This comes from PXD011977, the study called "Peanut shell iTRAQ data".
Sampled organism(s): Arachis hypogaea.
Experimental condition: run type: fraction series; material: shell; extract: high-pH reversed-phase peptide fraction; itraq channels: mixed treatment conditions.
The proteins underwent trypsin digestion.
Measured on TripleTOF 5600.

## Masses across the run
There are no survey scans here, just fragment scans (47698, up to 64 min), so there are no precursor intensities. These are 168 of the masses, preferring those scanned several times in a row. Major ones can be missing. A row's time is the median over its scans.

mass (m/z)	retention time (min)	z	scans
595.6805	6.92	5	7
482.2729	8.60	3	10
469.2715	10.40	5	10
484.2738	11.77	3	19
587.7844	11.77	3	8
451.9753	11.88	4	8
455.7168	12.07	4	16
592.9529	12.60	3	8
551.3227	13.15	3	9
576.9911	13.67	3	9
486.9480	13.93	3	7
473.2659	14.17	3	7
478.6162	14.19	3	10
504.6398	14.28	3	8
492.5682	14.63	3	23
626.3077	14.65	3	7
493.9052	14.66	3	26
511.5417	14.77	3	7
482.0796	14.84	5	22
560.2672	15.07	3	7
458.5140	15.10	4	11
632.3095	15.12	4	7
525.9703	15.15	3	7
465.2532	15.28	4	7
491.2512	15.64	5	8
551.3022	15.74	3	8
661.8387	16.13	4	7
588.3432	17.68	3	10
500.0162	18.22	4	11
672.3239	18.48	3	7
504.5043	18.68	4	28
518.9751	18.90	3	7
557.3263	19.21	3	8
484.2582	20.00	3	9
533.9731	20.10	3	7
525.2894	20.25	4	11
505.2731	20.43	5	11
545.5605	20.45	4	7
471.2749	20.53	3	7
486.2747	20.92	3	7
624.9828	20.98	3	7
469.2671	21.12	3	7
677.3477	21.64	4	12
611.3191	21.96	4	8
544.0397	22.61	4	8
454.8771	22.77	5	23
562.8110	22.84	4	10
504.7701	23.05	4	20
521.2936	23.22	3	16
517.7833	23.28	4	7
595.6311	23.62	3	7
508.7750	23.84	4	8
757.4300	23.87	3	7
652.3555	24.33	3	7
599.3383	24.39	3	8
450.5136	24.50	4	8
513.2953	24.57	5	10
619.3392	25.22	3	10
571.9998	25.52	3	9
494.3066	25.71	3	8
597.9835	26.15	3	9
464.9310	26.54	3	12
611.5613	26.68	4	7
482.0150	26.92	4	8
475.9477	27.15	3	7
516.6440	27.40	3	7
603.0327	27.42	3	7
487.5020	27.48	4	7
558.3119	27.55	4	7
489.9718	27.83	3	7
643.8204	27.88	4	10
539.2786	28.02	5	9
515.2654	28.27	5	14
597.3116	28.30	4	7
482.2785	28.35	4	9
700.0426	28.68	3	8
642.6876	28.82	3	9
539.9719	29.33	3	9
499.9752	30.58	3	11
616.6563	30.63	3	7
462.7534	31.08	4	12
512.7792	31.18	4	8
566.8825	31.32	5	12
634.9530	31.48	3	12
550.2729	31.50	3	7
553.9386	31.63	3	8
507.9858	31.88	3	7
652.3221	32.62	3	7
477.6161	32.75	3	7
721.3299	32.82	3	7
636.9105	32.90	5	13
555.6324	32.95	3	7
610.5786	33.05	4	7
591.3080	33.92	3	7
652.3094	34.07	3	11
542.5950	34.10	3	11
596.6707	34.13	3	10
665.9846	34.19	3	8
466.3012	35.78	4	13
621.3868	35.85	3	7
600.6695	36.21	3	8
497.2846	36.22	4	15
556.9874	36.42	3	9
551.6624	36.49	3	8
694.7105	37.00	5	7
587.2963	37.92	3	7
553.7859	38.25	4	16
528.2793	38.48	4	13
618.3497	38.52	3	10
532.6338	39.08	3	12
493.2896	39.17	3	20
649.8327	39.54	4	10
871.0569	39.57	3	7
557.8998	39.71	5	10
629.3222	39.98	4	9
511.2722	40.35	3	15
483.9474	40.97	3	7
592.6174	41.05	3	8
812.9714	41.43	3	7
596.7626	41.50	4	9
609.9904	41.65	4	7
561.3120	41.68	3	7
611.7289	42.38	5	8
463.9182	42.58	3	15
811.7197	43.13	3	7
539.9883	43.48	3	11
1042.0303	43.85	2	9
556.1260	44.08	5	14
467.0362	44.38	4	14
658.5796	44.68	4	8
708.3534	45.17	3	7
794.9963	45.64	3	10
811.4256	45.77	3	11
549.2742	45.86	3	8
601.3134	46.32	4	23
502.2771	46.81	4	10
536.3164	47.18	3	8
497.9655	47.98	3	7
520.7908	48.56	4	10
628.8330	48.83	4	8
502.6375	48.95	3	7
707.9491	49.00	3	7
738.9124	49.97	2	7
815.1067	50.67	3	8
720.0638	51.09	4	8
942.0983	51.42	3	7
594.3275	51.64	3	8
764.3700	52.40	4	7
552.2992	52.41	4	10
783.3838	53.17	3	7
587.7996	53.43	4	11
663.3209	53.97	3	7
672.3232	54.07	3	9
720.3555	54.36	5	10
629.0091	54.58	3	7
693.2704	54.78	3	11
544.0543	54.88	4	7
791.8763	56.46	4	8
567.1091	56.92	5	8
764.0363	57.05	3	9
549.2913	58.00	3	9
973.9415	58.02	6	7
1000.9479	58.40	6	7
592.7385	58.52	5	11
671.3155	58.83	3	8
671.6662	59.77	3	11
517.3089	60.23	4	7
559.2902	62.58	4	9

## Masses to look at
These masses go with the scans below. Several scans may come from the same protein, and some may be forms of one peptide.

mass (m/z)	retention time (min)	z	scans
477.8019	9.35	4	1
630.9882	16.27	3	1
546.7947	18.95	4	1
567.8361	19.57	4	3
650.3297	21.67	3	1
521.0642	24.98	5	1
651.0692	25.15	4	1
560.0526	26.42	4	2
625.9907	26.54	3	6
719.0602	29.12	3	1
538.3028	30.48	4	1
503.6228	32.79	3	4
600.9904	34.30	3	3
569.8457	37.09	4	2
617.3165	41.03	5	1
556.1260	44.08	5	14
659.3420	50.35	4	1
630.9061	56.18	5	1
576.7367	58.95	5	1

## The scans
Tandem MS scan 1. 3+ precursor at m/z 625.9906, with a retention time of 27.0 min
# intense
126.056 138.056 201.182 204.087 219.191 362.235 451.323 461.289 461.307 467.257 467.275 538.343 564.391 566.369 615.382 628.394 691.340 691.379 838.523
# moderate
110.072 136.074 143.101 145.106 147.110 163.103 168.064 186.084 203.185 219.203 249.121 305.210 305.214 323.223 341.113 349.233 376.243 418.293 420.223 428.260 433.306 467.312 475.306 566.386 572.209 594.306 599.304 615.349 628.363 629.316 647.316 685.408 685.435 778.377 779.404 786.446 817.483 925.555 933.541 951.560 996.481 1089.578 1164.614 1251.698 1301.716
Labelled peaks:
y6 594.306
y7 691.340
y8 778.377
y10 996.481
y12 1164.614
b1 362.235
b2 461.307
b4 615.382
b8 951.560
b8-H2O 933.541
a2 433.306
tag ion 305.214
Leading candidate: [iTRAQ8plex]-GVPGPPAAFSPAGSFGR (prob. 99%)

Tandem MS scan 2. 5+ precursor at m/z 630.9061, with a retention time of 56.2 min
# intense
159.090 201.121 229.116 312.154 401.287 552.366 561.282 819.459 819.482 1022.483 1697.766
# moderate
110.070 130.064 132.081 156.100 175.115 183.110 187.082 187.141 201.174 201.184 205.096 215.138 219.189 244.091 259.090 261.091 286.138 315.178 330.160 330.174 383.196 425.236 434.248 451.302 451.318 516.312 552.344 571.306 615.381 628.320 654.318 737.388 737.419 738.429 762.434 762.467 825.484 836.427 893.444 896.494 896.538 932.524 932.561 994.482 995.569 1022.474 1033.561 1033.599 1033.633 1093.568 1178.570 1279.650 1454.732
Labelled peaks:
y1 451.318
y2 552.366
y3 738.429
y4 825.484
y5 896.494
y6 995.569
b1 434.248
b2 571.306
b3 628.320
b4++ 383.196
b5 836.427
b6 893.444
b7 1022.483
b8++ 561.282
b9++ 654.318
b10 1454.732
b13 1697.766
a7 994.482
int GAD 244.091
int GEV 286.138
immonium H 110.070
immonium W 159.090
Leading candidate: [iTRAQ8plex]-EHGHAGEVWFGADVMEVVASWTK[iTRAQ8plex] (prob. 99%)

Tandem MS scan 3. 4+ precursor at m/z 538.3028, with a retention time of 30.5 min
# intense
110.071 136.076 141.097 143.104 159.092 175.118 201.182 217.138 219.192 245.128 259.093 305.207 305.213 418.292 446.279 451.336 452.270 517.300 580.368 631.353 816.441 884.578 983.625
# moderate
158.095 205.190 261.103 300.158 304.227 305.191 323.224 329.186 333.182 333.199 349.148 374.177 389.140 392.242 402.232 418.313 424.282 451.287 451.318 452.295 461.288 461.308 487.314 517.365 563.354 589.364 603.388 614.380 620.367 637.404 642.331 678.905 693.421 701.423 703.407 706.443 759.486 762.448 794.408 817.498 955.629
Labelled peaks:
y1 175.118
y3 333.182
y4 446.279
y5 517.300
y6 631.353
y7 794.408
b1 452.270
b2 884.578
b3 983.625
b5++ 614.380
b6++ 678.905
y1-NH3 158.095
y2-NH3 245.128
a1 424.282
a3 955.629
int YNA 349.148
immonium Y 136.076
tag ion 305.207
Leading candidate: [iTRAQ8plex]-FK[iTRAQ8plex]VPFEYNAIASR (prob. 99%)

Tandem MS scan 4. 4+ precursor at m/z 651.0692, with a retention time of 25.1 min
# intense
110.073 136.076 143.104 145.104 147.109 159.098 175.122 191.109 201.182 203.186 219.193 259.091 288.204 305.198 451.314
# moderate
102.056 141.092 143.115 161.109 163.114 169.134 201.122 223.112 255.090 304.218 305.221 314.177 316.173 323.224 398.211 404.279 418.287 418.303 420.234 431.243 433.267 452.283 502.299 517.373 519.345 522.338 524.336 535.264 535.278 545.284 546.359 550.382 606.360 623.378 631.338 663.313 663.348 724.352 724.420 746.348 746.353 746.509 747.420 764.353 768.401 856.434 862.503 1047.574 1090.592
Labelled peaks:
y1 175.122
y4 524.336
y5 623.378
y6 724.420
y7++ 431.243
y9 1047.574
b1 420.234
b2 535.264
b3 663.313
b4 764.353
y5-NH3 606.360
b4-H2O 746.353
immonium E 102.056
immonium H 110.073
immonium Y 136.076
Leading candidate: [iTRAQ8plex]-DDQTLQSYGLEADHTVHLVR (prob. 99%)

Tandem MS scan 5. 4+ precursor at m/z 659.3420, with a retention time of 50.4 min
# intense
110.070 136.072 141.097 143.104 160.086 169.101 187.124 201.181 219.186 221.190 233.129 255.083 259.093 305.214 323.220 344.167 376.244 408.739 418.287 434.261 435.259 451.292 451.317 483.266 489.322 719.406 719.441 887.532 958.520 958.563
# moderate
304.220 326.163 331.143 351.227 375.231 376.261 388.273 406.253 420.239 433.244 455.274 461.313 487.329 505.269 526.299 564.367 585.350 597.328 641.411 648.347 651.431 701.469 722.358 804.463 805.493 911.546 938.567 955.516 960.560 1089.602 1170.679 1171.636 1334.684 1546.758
Labelled peaks:
y1 451.317
y3 701.469
y3++ 351.227
y5 960.560
y6 1089.602
y8 1334.684
y15++ 958.520
b1 418.287
b4 719.441
b6 887.532
b7 958.563
y11-NH3 1546.758
b2-H2O 487.329
immonium H 110.070
tag ion 305.214
Leading candidate: [iTRAQ8plex]-LSVDPAALASAMNEMQHLK[iTRAQ8plex] (prob. 99%)

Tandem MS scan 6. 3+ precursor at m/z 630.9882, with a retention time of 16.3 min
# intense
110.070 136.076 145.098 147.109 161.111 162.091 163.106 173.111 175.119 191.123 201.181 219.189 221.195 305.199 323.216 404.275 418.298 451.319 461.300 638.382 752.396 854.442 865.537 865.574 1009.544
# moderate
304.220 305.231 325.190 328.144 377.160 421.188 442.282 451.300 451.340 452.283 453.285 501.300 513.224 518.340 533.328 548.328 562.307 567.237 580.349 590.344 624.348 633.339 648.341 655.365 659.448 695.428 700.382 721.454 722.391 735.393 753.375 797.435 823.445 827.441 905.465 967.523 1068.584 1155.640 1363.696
Labelled peaks:
y1 175.119
y4 501.300
y5 638.382
y6 753.375
y7 854.442
y8 967.523
y9 1068.584
b1 452.283
b2 580.349
b4 752.396
b5 823.445
y6-H2O 735.393
b2-H2O 562.307
immonium H 110.070
Leading candidate: [iTRAQ8plex]-FQGDATITDHNVIR (prob. 99%)

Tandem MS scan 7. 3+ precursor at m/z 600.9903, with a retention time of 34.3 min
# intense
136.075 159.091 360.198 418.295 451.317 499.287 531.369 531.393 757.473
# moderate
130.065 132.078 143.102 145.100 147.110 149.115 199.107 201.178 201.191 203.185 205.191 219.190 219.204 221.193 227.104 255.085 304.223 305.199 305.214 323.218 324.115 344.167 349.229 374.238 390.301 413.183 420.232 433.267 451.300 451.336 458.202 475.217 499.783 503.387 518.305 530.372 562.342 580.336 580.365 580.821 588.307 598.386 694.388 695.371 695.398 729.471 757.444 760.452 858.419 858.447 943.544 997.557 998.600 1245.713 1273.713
Labelled peaks:
y1 451.317
y2 580.365
y3 695.398
y4 858.447
b1 418.295
b2 531.369
b4 757.473
b5 943.544
y2-H2O 562.342
a1 390.301
a2 503.387
a4 729.471
int PE-CO 199.107
int PE 227.104
int PEW 413.183
immonium Y 136.075
immonium W 159.091
tag ion 305.214
Leading candidate: [iTRAQ8plex]-LLPEWYN[Deamidated]EK[iTRAQ8plex] (prob. 95%)

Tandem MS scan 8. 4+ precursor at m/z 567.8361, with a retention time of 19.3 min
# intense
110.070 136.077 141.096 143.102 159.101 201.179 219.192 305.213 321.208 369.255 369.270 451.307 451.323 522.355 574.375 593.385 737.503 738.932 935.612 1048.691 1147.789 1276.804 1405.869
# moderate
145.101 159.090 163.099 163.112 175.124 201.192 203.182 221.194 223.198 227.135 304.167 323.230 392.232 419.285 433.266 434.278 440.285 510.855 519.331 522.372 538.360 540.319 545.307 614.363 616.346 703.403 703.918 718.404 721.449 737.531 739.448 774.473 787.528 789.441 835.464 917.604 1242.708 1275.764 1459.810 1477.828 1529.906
Labelled peaks:
y1 451.323
y2 522.355
y3 593.385
y4 721.449
b1 737.503
b1++ 369.255
b3 935.612
b4 1048.691
b5 1147.789
b5++ 574.375
b6 1276.804
b7 1405.869
b7++ 703.403
b8++ 738.932
b9++ 774.473
y1-NH3 434.278
b3-H2O 917.604
b8-NH3 1459.810
b9-H2O 1529.906
tag ion 305.213
Leading candidate: [iTRAQ8plex]-K[iTRAQ8plex]PTLVEEAAQAAK[iTRAQ8plex] (prob. 99%)

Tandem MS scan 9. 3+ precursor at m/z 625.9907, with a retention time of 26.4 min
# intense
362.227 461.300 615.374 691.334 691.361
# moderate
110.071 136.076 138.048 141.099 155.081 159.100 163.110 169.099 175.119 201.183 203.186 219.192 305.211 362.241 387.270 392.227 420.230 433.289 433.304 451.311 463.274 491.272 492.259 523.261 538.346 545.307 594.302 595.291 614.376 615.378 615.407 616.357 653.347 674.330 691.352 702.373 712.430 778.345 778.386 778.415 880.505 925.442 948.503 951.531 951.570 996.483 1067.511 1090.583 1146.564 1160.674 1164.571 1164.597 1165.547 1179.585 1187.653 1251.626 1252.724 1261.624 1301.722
The same precursor as scan 1. The peaks in common include scan 1's b1, b2, b4, b8, y6, y7, y8 and y10.
Labelled peaks:
y1 175.119
y5 523.261
y6 594.302
y7 691.352
y8 778.386
y9 925.442
y10 996.483
y11 1067.511
y12 1164.571
y13 1261.624
b1 362.241
b2 461.300
b4 615.378
b5 712.430
b7 880.505
b8 951.570
y7-NH3 674.330
y12-H2O 1146.564
a2 433.304
int PGPPA 420.230
tag ion 305.211
Leading candidate: [iTRAQ8plex]-GVPGPPAAFSPAGSFGR (prob. 99%)

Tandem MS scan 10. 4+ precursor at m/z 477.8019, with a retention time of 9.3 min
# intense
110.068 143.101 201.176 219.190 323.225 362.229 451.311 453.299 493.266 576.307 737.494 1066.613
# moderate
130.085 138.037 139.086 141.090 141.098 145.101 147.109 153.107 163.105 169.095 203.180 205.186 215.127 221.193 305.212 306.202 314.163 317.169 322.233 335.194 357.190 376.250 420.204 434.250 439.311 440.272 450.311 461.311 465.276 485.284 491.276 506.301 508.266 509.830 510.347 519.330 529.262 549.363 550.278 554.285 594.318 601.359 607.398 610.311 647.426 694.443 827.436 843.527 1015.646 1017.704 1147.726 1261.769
Labelled peaks:
y1 451.311
y3 647.426
b1 737.494
b3++ 453.299
b4++ 509.830
b5 1147.726
b6 1261.769
tag ion 305.212
Leading candidate: [iTRAQ8plex]-K[iTRAQ8plex]PAIENPVK[iTRAQ8plex] (prob. 99%)

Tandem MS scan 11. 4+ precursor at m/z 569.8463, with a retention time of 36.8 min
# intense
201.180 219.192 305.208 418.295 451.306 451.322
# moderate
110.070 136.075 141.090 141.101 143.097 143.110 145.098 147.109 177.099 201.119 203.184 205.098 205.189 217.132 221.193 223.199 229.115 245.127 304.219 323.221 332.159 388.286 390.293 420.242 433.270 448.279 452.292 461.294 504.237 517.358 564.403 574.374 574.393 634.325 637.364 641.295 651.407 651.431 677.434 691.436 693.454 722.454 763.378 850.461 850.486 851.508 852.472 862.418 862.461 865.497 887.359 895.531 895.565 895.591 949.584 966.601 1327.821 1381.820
Labelled peaks:
y1 451.322
y2 564.403
y3 651.431
y5 895.565
y5++ 448.279
y6 1327.821
b1 418.295
b2 517.358
b3 574.393
b5 850.486
b6 949.584
b7 1381.820
b7++ 691.436
a1 390.293
int PFS 332.159
int K[iTRAQ8plex]PF 677.434
tag ion 305.208
Leading candidate: [iTRAQ8plex]-IVGFEVK[iTRAQ8plex]PFSIK[iTRAQ8plex] (prob. 99%)

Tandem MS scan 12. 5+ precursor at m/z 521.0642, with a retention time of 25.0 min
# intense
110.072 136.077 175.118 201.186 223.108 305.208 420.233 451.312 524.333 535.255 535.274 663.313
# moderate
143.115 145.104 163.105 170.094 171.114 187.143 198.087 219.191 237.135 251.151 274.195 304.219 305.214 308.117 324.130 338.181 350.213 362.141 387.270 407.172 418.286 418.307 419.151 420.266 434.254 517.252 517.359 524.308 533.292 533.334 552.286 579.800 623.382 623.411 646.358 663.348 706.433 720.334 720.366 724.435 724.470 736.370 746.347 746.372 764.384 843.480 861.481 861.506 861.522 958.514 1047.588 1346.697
Same neutral mass as scan 4, in a different charge state and at about the same time. Shared peaks include that scan's b1, b2, b3, y1, y4, y6 and y9.
Labelled peaks:
y1 175.118
y2 274.195
y3 387.270
y4 524.333
y5 623.411
y6 724.435
y7 861.506
y9 1047.588
y9++ 524.308
y12 1346.697
b1 420.233
b2 535.274
b3 663.313
b4 764.384
y6-H2O 706.433
y7-H2O 843.480
y8-H2O 958.514
y10-H2O++ 579.800
b2-H2O 517.252
b4-H2O 746.372
a4 736.370
int GL-CO 143.115
int GL 171.114
int VH 237.135
int HL 251.151
int ADH 324.130
int HTV 338.181
int VHL 350.213
immonium H 110.072
immonium Y 136.077
tag ion 305.214
Leading candidate: [iTRAQ8plex]-DDQTLQSYGLEADHTVHLVR (prob. 99%)

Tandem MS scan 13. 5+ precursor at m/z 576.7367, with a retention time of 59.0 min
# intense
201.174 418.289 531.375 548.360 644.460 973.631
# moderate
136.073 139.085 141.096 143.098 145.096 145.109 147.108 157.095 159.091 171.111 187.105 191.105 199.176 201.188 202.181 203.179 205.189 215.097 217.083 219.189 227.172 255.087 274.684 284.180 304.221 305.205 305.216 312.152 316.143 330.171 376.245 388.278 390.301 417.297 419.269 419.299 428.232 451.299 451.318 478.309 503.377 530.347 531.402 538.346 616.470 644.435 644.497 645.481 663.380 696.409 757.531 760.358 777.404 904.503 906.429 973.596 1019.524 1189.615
Labelled peaks:
y1 451.318
y2 548.360
y2++ 274.684
y3 663.380
y11++ 904.503
b1 418.289
b2 531.375
b3 644.460
b4 757.531
b6 973.631
y2-H2O 530.347
a1 390.301
a2 503.377
a3 616.470
int VA 171.111
int DV-CO 187.105
int IL-CO 199.176
int DV 215.097
int IL 227.172
int TDV 316.143
tag ion 305.205
b1 isotope 419.299
Leading candidate: [iTRAQ8plex]-LILLTDVAGILENK[iTRAQ8plex]DDPK[iTRAQ8plex] (prob. 99%)

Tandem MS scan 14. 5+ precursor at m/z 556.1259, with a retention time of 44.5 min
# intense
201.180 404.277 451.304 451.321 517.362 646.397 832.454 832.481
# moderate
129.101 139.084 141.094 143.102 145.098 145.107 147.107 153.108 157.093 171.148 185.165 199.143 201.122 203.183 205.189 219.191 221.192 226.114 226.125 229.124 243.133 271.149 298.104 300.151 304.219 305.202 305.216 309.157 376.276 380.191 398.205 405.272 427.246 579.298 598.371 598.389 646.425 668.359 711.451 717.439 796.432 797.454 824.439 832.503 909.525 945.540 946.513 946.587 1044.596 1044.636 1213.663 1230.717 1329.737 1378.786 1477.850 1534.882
Labelled peaks:
y1 451.321
y2 598.389
y3 711.451
y10 1378.786
y11 1477.850
y12 1534.882
b1 404.277
b2 517.362
b3 646.397
b4 717.439
b5 832.481
b6 945.540
b7 1044.636
a1 376.276
int GGR 271.149
int ADI 300.151
int PQTA 398.205
int DIVV 427.246
Leading candidate: [iTRAQ8plex]-VLEADIVVVGVGGRPQTALFK[iTRAQ8plex] (prob. 99%)

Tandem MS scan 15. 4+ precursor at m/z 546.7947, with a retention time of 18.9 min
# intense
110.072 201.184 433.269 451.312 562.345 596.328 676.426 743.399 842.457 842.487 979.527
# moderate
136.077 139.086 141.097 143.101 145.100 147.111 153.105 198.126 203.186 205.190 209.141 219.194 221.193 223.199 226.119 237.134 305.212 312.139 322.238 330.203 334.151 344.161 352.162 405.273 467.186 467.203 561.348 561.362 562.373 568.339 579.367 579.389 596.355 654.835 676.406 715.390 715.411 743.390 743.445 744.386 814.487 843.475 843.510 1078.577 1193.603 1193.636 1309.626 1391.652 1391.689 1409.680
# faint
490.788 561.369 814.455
Labelled peaks:
y1 451.312
y2 579.367
y3 676.426
b1 433.269
b2 596.328
b3 743.399
b4 842.457
b5 979.527
b6 1078.577
b7 1193.636
b8++ 654.835
b9 1409.680
y2-H2O 561.362
y2-NH3 562.345
y3-NH3++ 330.203
b9-H2O 1391.689
a1 405.273
a2 568.339
a3 715.411
int PQ-CO 198.126
int VH-CO 209.141
int PQ 226.119
int VH 237.134
int HVD 352.162
int HVDD 467.186
immonium H 110.072
immonium Y 136.077
tag ion 305.212
Leading candidate: [iTRAQ8plex]-QYFVHVDDTVPQK[iTRAQ8plex] (prob. 99%)

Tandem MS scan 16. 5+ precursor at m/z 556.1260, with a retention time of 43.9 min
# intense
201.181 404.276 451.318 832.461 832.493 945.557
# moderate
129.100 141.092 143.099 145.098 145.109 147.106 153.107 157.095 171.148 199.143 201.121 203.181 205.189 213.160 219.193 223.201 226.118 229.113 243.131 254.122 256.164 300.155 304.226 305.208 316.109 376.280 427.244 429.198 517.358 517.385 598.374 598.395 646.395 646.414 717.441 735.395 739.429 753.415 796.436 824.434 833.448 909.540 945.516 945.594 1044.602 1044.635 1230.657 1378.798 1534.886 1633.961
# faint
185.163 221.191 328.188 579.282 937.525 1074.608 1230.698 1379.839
The same precursor as scan 14. Shared peaks include scan 14's b2, b4, b6, b7, y1, y2, y10 and y12.
Labelled peaks:
y1 451.318
y2 598.395
y10 1378.798
y11++ 739.429
y12 1534.886
y13 1633.961
b1 404.276
b2 517.358
b3 646.414
b4 717.441
b5 832.461
b6 945.557
b7 1044.635
a1 376.280
int VG-CO 129.100
int VG 157.095
int VV-CO 171.148
int IV-CO 185.163
int VV 199.143
int DI-CO 201.121
int IV 213.160
int PQ 226.118
int DI 229.113
int LE 243.131
int VVG 256.164
int ADI 300.155
int EAD 316.109
int DIV 328.188
int LEAD 429.198
tag ion 305.208
Leading candidate: [iTRAQ8plex]-VLEADIVVVGVGGRPQTALFK[iTRAQ8plex] (prob. 99%)

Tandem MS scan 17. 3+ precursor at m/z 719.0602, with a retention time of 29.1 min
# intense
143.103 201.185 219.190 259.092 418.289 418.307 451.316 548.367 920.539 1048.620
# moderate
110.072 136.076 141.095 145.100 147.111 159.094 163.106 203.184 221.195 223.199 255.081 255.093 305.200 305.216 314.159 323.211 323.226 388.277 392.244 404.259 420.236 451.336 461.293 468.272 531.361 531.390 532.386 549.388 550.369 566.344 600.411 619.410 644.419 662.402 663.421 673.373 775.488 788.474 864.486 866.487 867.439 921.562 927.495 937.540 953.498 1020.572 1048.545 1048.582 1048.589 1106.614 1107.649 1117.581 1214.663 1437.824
Labelled peaks:
y1 451.316
y2 548.367
y3 662.402
y4 775.488
y7 1106.614
b1 418.289
b2 531.390
b6 920.539
b7 1048.589
y2-NH3 531.361
b3-H2O 600.411
b5-H2O 788.474
b9-H2O 1214.663
b2 isotope 532.386
Leading candidate: [iTRAQ8plex]-LLSSTNQPSFINPK[iTRAQ8plex] with an M+1 precursor (prob. 75%)

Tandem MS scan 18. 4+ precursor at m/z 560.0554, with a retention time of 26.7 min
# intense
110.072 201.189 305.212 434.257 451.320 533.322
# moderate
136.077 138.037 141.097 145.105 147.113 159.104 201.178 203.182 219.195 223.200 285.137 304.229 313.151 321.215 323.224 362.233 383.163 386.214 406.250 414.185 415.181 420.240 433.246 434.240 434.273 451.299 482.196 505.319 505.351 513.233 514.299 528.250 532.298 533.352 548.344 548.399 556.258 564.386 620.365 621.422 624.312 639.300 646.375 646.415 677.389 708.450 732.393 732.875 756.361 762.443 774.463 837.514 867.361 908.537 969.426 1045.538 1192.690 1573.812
Labelled peaks:
y1 451.320
y3 621.422
y4 708.450
y5 837.514
y6 908.537
y11++ 732.393
b1 434.257
b2 533.322
b3 646.415
b4 774.463
y7-H2O++ 514.299
y12-H2O 1573.812
a1 406.250
a2 505.319
int FH 285.137
immonium H 110.072
tag ion 305.212
Leading candidate: [iTRAQ8plex]-EVLQAAEFHAESGLK[iTRAQ8plex] (prob. 99%)

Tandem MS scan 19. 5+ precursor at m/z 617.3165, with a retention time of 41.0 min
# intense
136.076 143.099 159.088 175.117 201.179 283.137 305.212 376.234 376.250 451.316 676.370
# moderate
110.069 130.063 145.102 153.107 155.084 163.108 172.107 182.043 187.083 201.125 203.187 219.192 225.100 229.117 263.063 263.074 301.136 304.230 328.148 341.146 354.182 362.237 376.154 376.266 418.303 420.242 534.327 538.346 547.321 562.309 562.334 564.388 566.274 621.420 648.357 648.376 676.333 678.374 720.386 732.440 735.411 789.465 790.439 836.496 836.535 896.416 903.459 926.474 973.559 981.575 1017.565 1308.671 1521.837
Labelled peaks:
y1 451.316
y2 564.388
y3 621.420
y5 836.496
y6 973.559
y15++ 903.459
b1 376.250
b2 562.334
b3 676.370
b4 789.465
b6 1017.565
y4-NH3 732.440
a2 534.327
a3 648.376
int PGQ 283.137
int IDM[Oxidation] 376.154
immonium H 110.069
immonium Y 136.076
immonium W 159.088
tag ion 305.212
Leading candidate: [iTRAQ8plex]-AWNIIDM[Oxidation]IPGQATGAYSHSQGIK[iTRAQ8plex] (prob. 98%)

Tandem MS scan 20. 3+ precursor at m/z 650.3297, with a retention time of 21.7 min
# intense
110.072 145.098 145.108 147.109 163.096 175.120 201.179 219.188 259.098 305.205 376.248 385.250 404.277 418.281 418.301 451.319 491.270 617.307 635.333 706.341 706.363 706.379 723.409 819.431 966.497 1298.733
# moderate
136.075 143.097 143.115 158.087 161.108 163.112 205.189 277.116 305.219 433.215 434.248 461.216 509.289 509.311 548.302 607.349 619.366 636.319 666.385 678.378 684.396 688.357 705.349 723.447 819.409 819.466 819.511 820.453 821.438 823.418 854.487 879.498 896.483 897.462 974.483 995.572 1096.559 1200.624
Labelled peaks:
y1 451.319
y3 666.385
y4 723.447
y5 854.487
b1 376.248
b2 491.270
b3 548.302
b4 635.333
b5 706.363
b6 819.466
b7 966.497
y4-NH3 706.379
b4-H2O 617.307
b5-H2O 688.357
a5 678.378
tag ion 305.219
Leading candidate: [iTRAQ8plex]-ADGSAIFEMGNTK[iTRAQ8plex] (prob. 99%)

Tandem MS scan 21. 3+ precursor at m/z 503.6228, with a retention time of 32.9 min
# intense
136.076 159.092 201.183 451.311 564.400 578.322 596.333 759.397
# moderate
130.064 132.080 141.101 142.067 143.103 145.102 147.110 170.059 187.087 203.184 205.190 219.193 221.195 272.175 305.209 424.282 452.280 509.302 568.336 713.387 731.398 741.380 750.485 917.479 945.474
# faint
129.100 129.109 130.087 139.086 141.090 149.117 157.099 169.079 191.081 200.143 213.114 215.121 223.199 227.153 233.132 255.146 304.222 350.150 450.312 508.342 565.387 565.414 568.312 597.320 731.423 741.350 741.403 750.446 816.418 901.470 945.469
Labelled peaks:
y2 564.400
y3 750.485
b1 452.280
b2 509.302
b3 596.333
b4 759.397
b5 945.474
b3-H2O 578.322
b4-H2O 741.380
a1 424.282
a3 568.336
a4 731.398
a5 917.479
int YW 350.150
immonium Y 136.076
immonium W 159.092
tag ion 305.209
Leading candidate: [iTRAQ8plex]-FGSYWIK[iTRAQ8plex] (prob. 99%)

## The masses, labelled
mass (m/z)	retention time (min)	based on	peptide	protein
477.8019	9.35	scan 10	[iTRAQ8plex]-K[iTRAQ8plex]PAIENPVK[iTRAQ8plex]	Transmembrane 9 superfamily member (A0A444X5Y2)
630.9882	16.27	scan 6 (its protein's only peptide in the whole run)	[iTRAQ8plex]-FQGDATITDHNVIR	Lectin (A0A444XPB0) (rests on one peptide)
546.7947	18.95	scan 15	[iTRAQ8plex]-QYFVHVDDTVPQK[iTRAQ8plex]	PFK
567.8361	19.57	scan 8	[iTRAQ8plex]-K[iTRAQ8plex]PTLVEEAAQAAK[iTRAQ8plex]	Peroxisomal membrane protein PEX14 (A0A445EPS2)
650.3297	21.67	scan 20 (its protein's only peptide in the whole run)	[iTRAQ8plex]-ADGSAIFEMGNTK[iTRAQ8plex]	Uncharacterized protein (A0A444YL17) (rests on one peptide)
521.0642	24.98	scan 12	[iTRAQ8plex]-DDQTLQSYGLEADHTVHLVR	Ubiquitin domain-containing protein (A0A444WUT7)
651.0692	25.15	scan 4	[iTRAQ8plex]-DDQTLQSYGLEADHTVHLVR	Ubiquitin domain-containing protein (A0A444WUT7)
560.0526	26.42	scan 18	[iTRAQ8plex]-EVLQAAEFHAESGLK[iTRAQ8plex]	MPN domain-containing protein (A0A445CM59)
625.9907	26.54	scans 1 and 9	[iTRAQ8plex]-GVPGPPAAFSPAGSFGR	MPN domain-containing protein (A0A445CM59)
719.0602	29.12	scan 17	[iTRAQ8plex]-LLSSTNQPSFINPK[iTRAQ8plex] with an M+1 precursor (uncertain)	PFK, if the peptide is right
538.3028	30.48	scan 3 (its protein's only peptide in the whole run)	[iTRAQ8plex]-FK[iTRAQ8plex]VPFEYNAIASR	Scarecrow-like protein 14 (A0A445E4F5) (rests on one peptide)
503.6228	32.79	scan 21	[iTRAQ8plex]-FGSYWIK[iTRAQ8plex]	monodehydroascorbate reductase (NADH) (A0A445E7N6)
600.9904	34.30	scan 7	[iTRAQ8plex]-LLPEWYN[Deamidated]EK[iTRAQ8plex]	monodehydroascorbate reductase (NADH) (A0A445E7N6)
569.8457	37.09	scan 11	[iTRAQ8plex]-IVGFEVK[iTRAQ8plex]PFSIK[iTRAQ8plex]	Transmembrane 9 superfamily member (A0A444X5Y2)
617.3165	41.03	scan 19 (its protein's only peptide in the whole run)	[iTRAQ8plex]-AWNIIDM[Oxidation]IPGQATGAYSHSQGIK[iTRAQ8plex]	alanine transaminase (A0A445EHH3) (rests on one peptide)
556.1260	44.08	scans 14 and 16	[iTRAQ8plex]-VLEADIVVVGVGGRPQTALFK[iTRAQ8plex]	monodehydroascorbate reductase (NADH) (A0A445E7N6)
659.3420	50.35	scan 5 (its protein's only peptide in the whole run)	[iTRAQ8plex]-LSVDPAALASAMNEMQHLK[iTRAQ8plex]	Interactor of constitutive active ROPs 3 (A0A445E4N7) (rests on one peptide)
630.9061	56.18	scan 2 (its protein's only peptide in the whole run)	[iTRAQ8plex]-EHGHAGEVWFGADVMEVVASWTK[iTRAQ8plex]	Protein-lysine N-methyltransferase Ahy_B04g071885 (A0A444ZLW1) (rests on one peptide)
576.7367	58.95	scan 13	[iTRAQ8plex]-LILLTDVAGILENK[iTRAQ8plex]DDPK[iTRAQ8plex]	acetylglutamate kinase (A0A444XYC4)

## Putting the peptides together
- Scans 1, 9 and 18: 2 peptides of MPN domain-containing protein (Ahy_A06g026943, A0A445CM59). These scans cover residues 92-108 and 233-247 of its 415 residues.
- Scans 7, 14, 16 and 21: 3 peptides of monodehydroascorbate reductase (NADH) (Ahy_A02g005596, A0A445E7N6). These scans cover residues 76-84, 248-268 and 380-386 of its 433 residues.
- Scans 10 and 11: 2 peptides of Transmembrane 9 superfamily member (Ahy_B10g104621, A0A444X5Y2). These scans cover residues 195-206 and 471-479 of its 639 residues.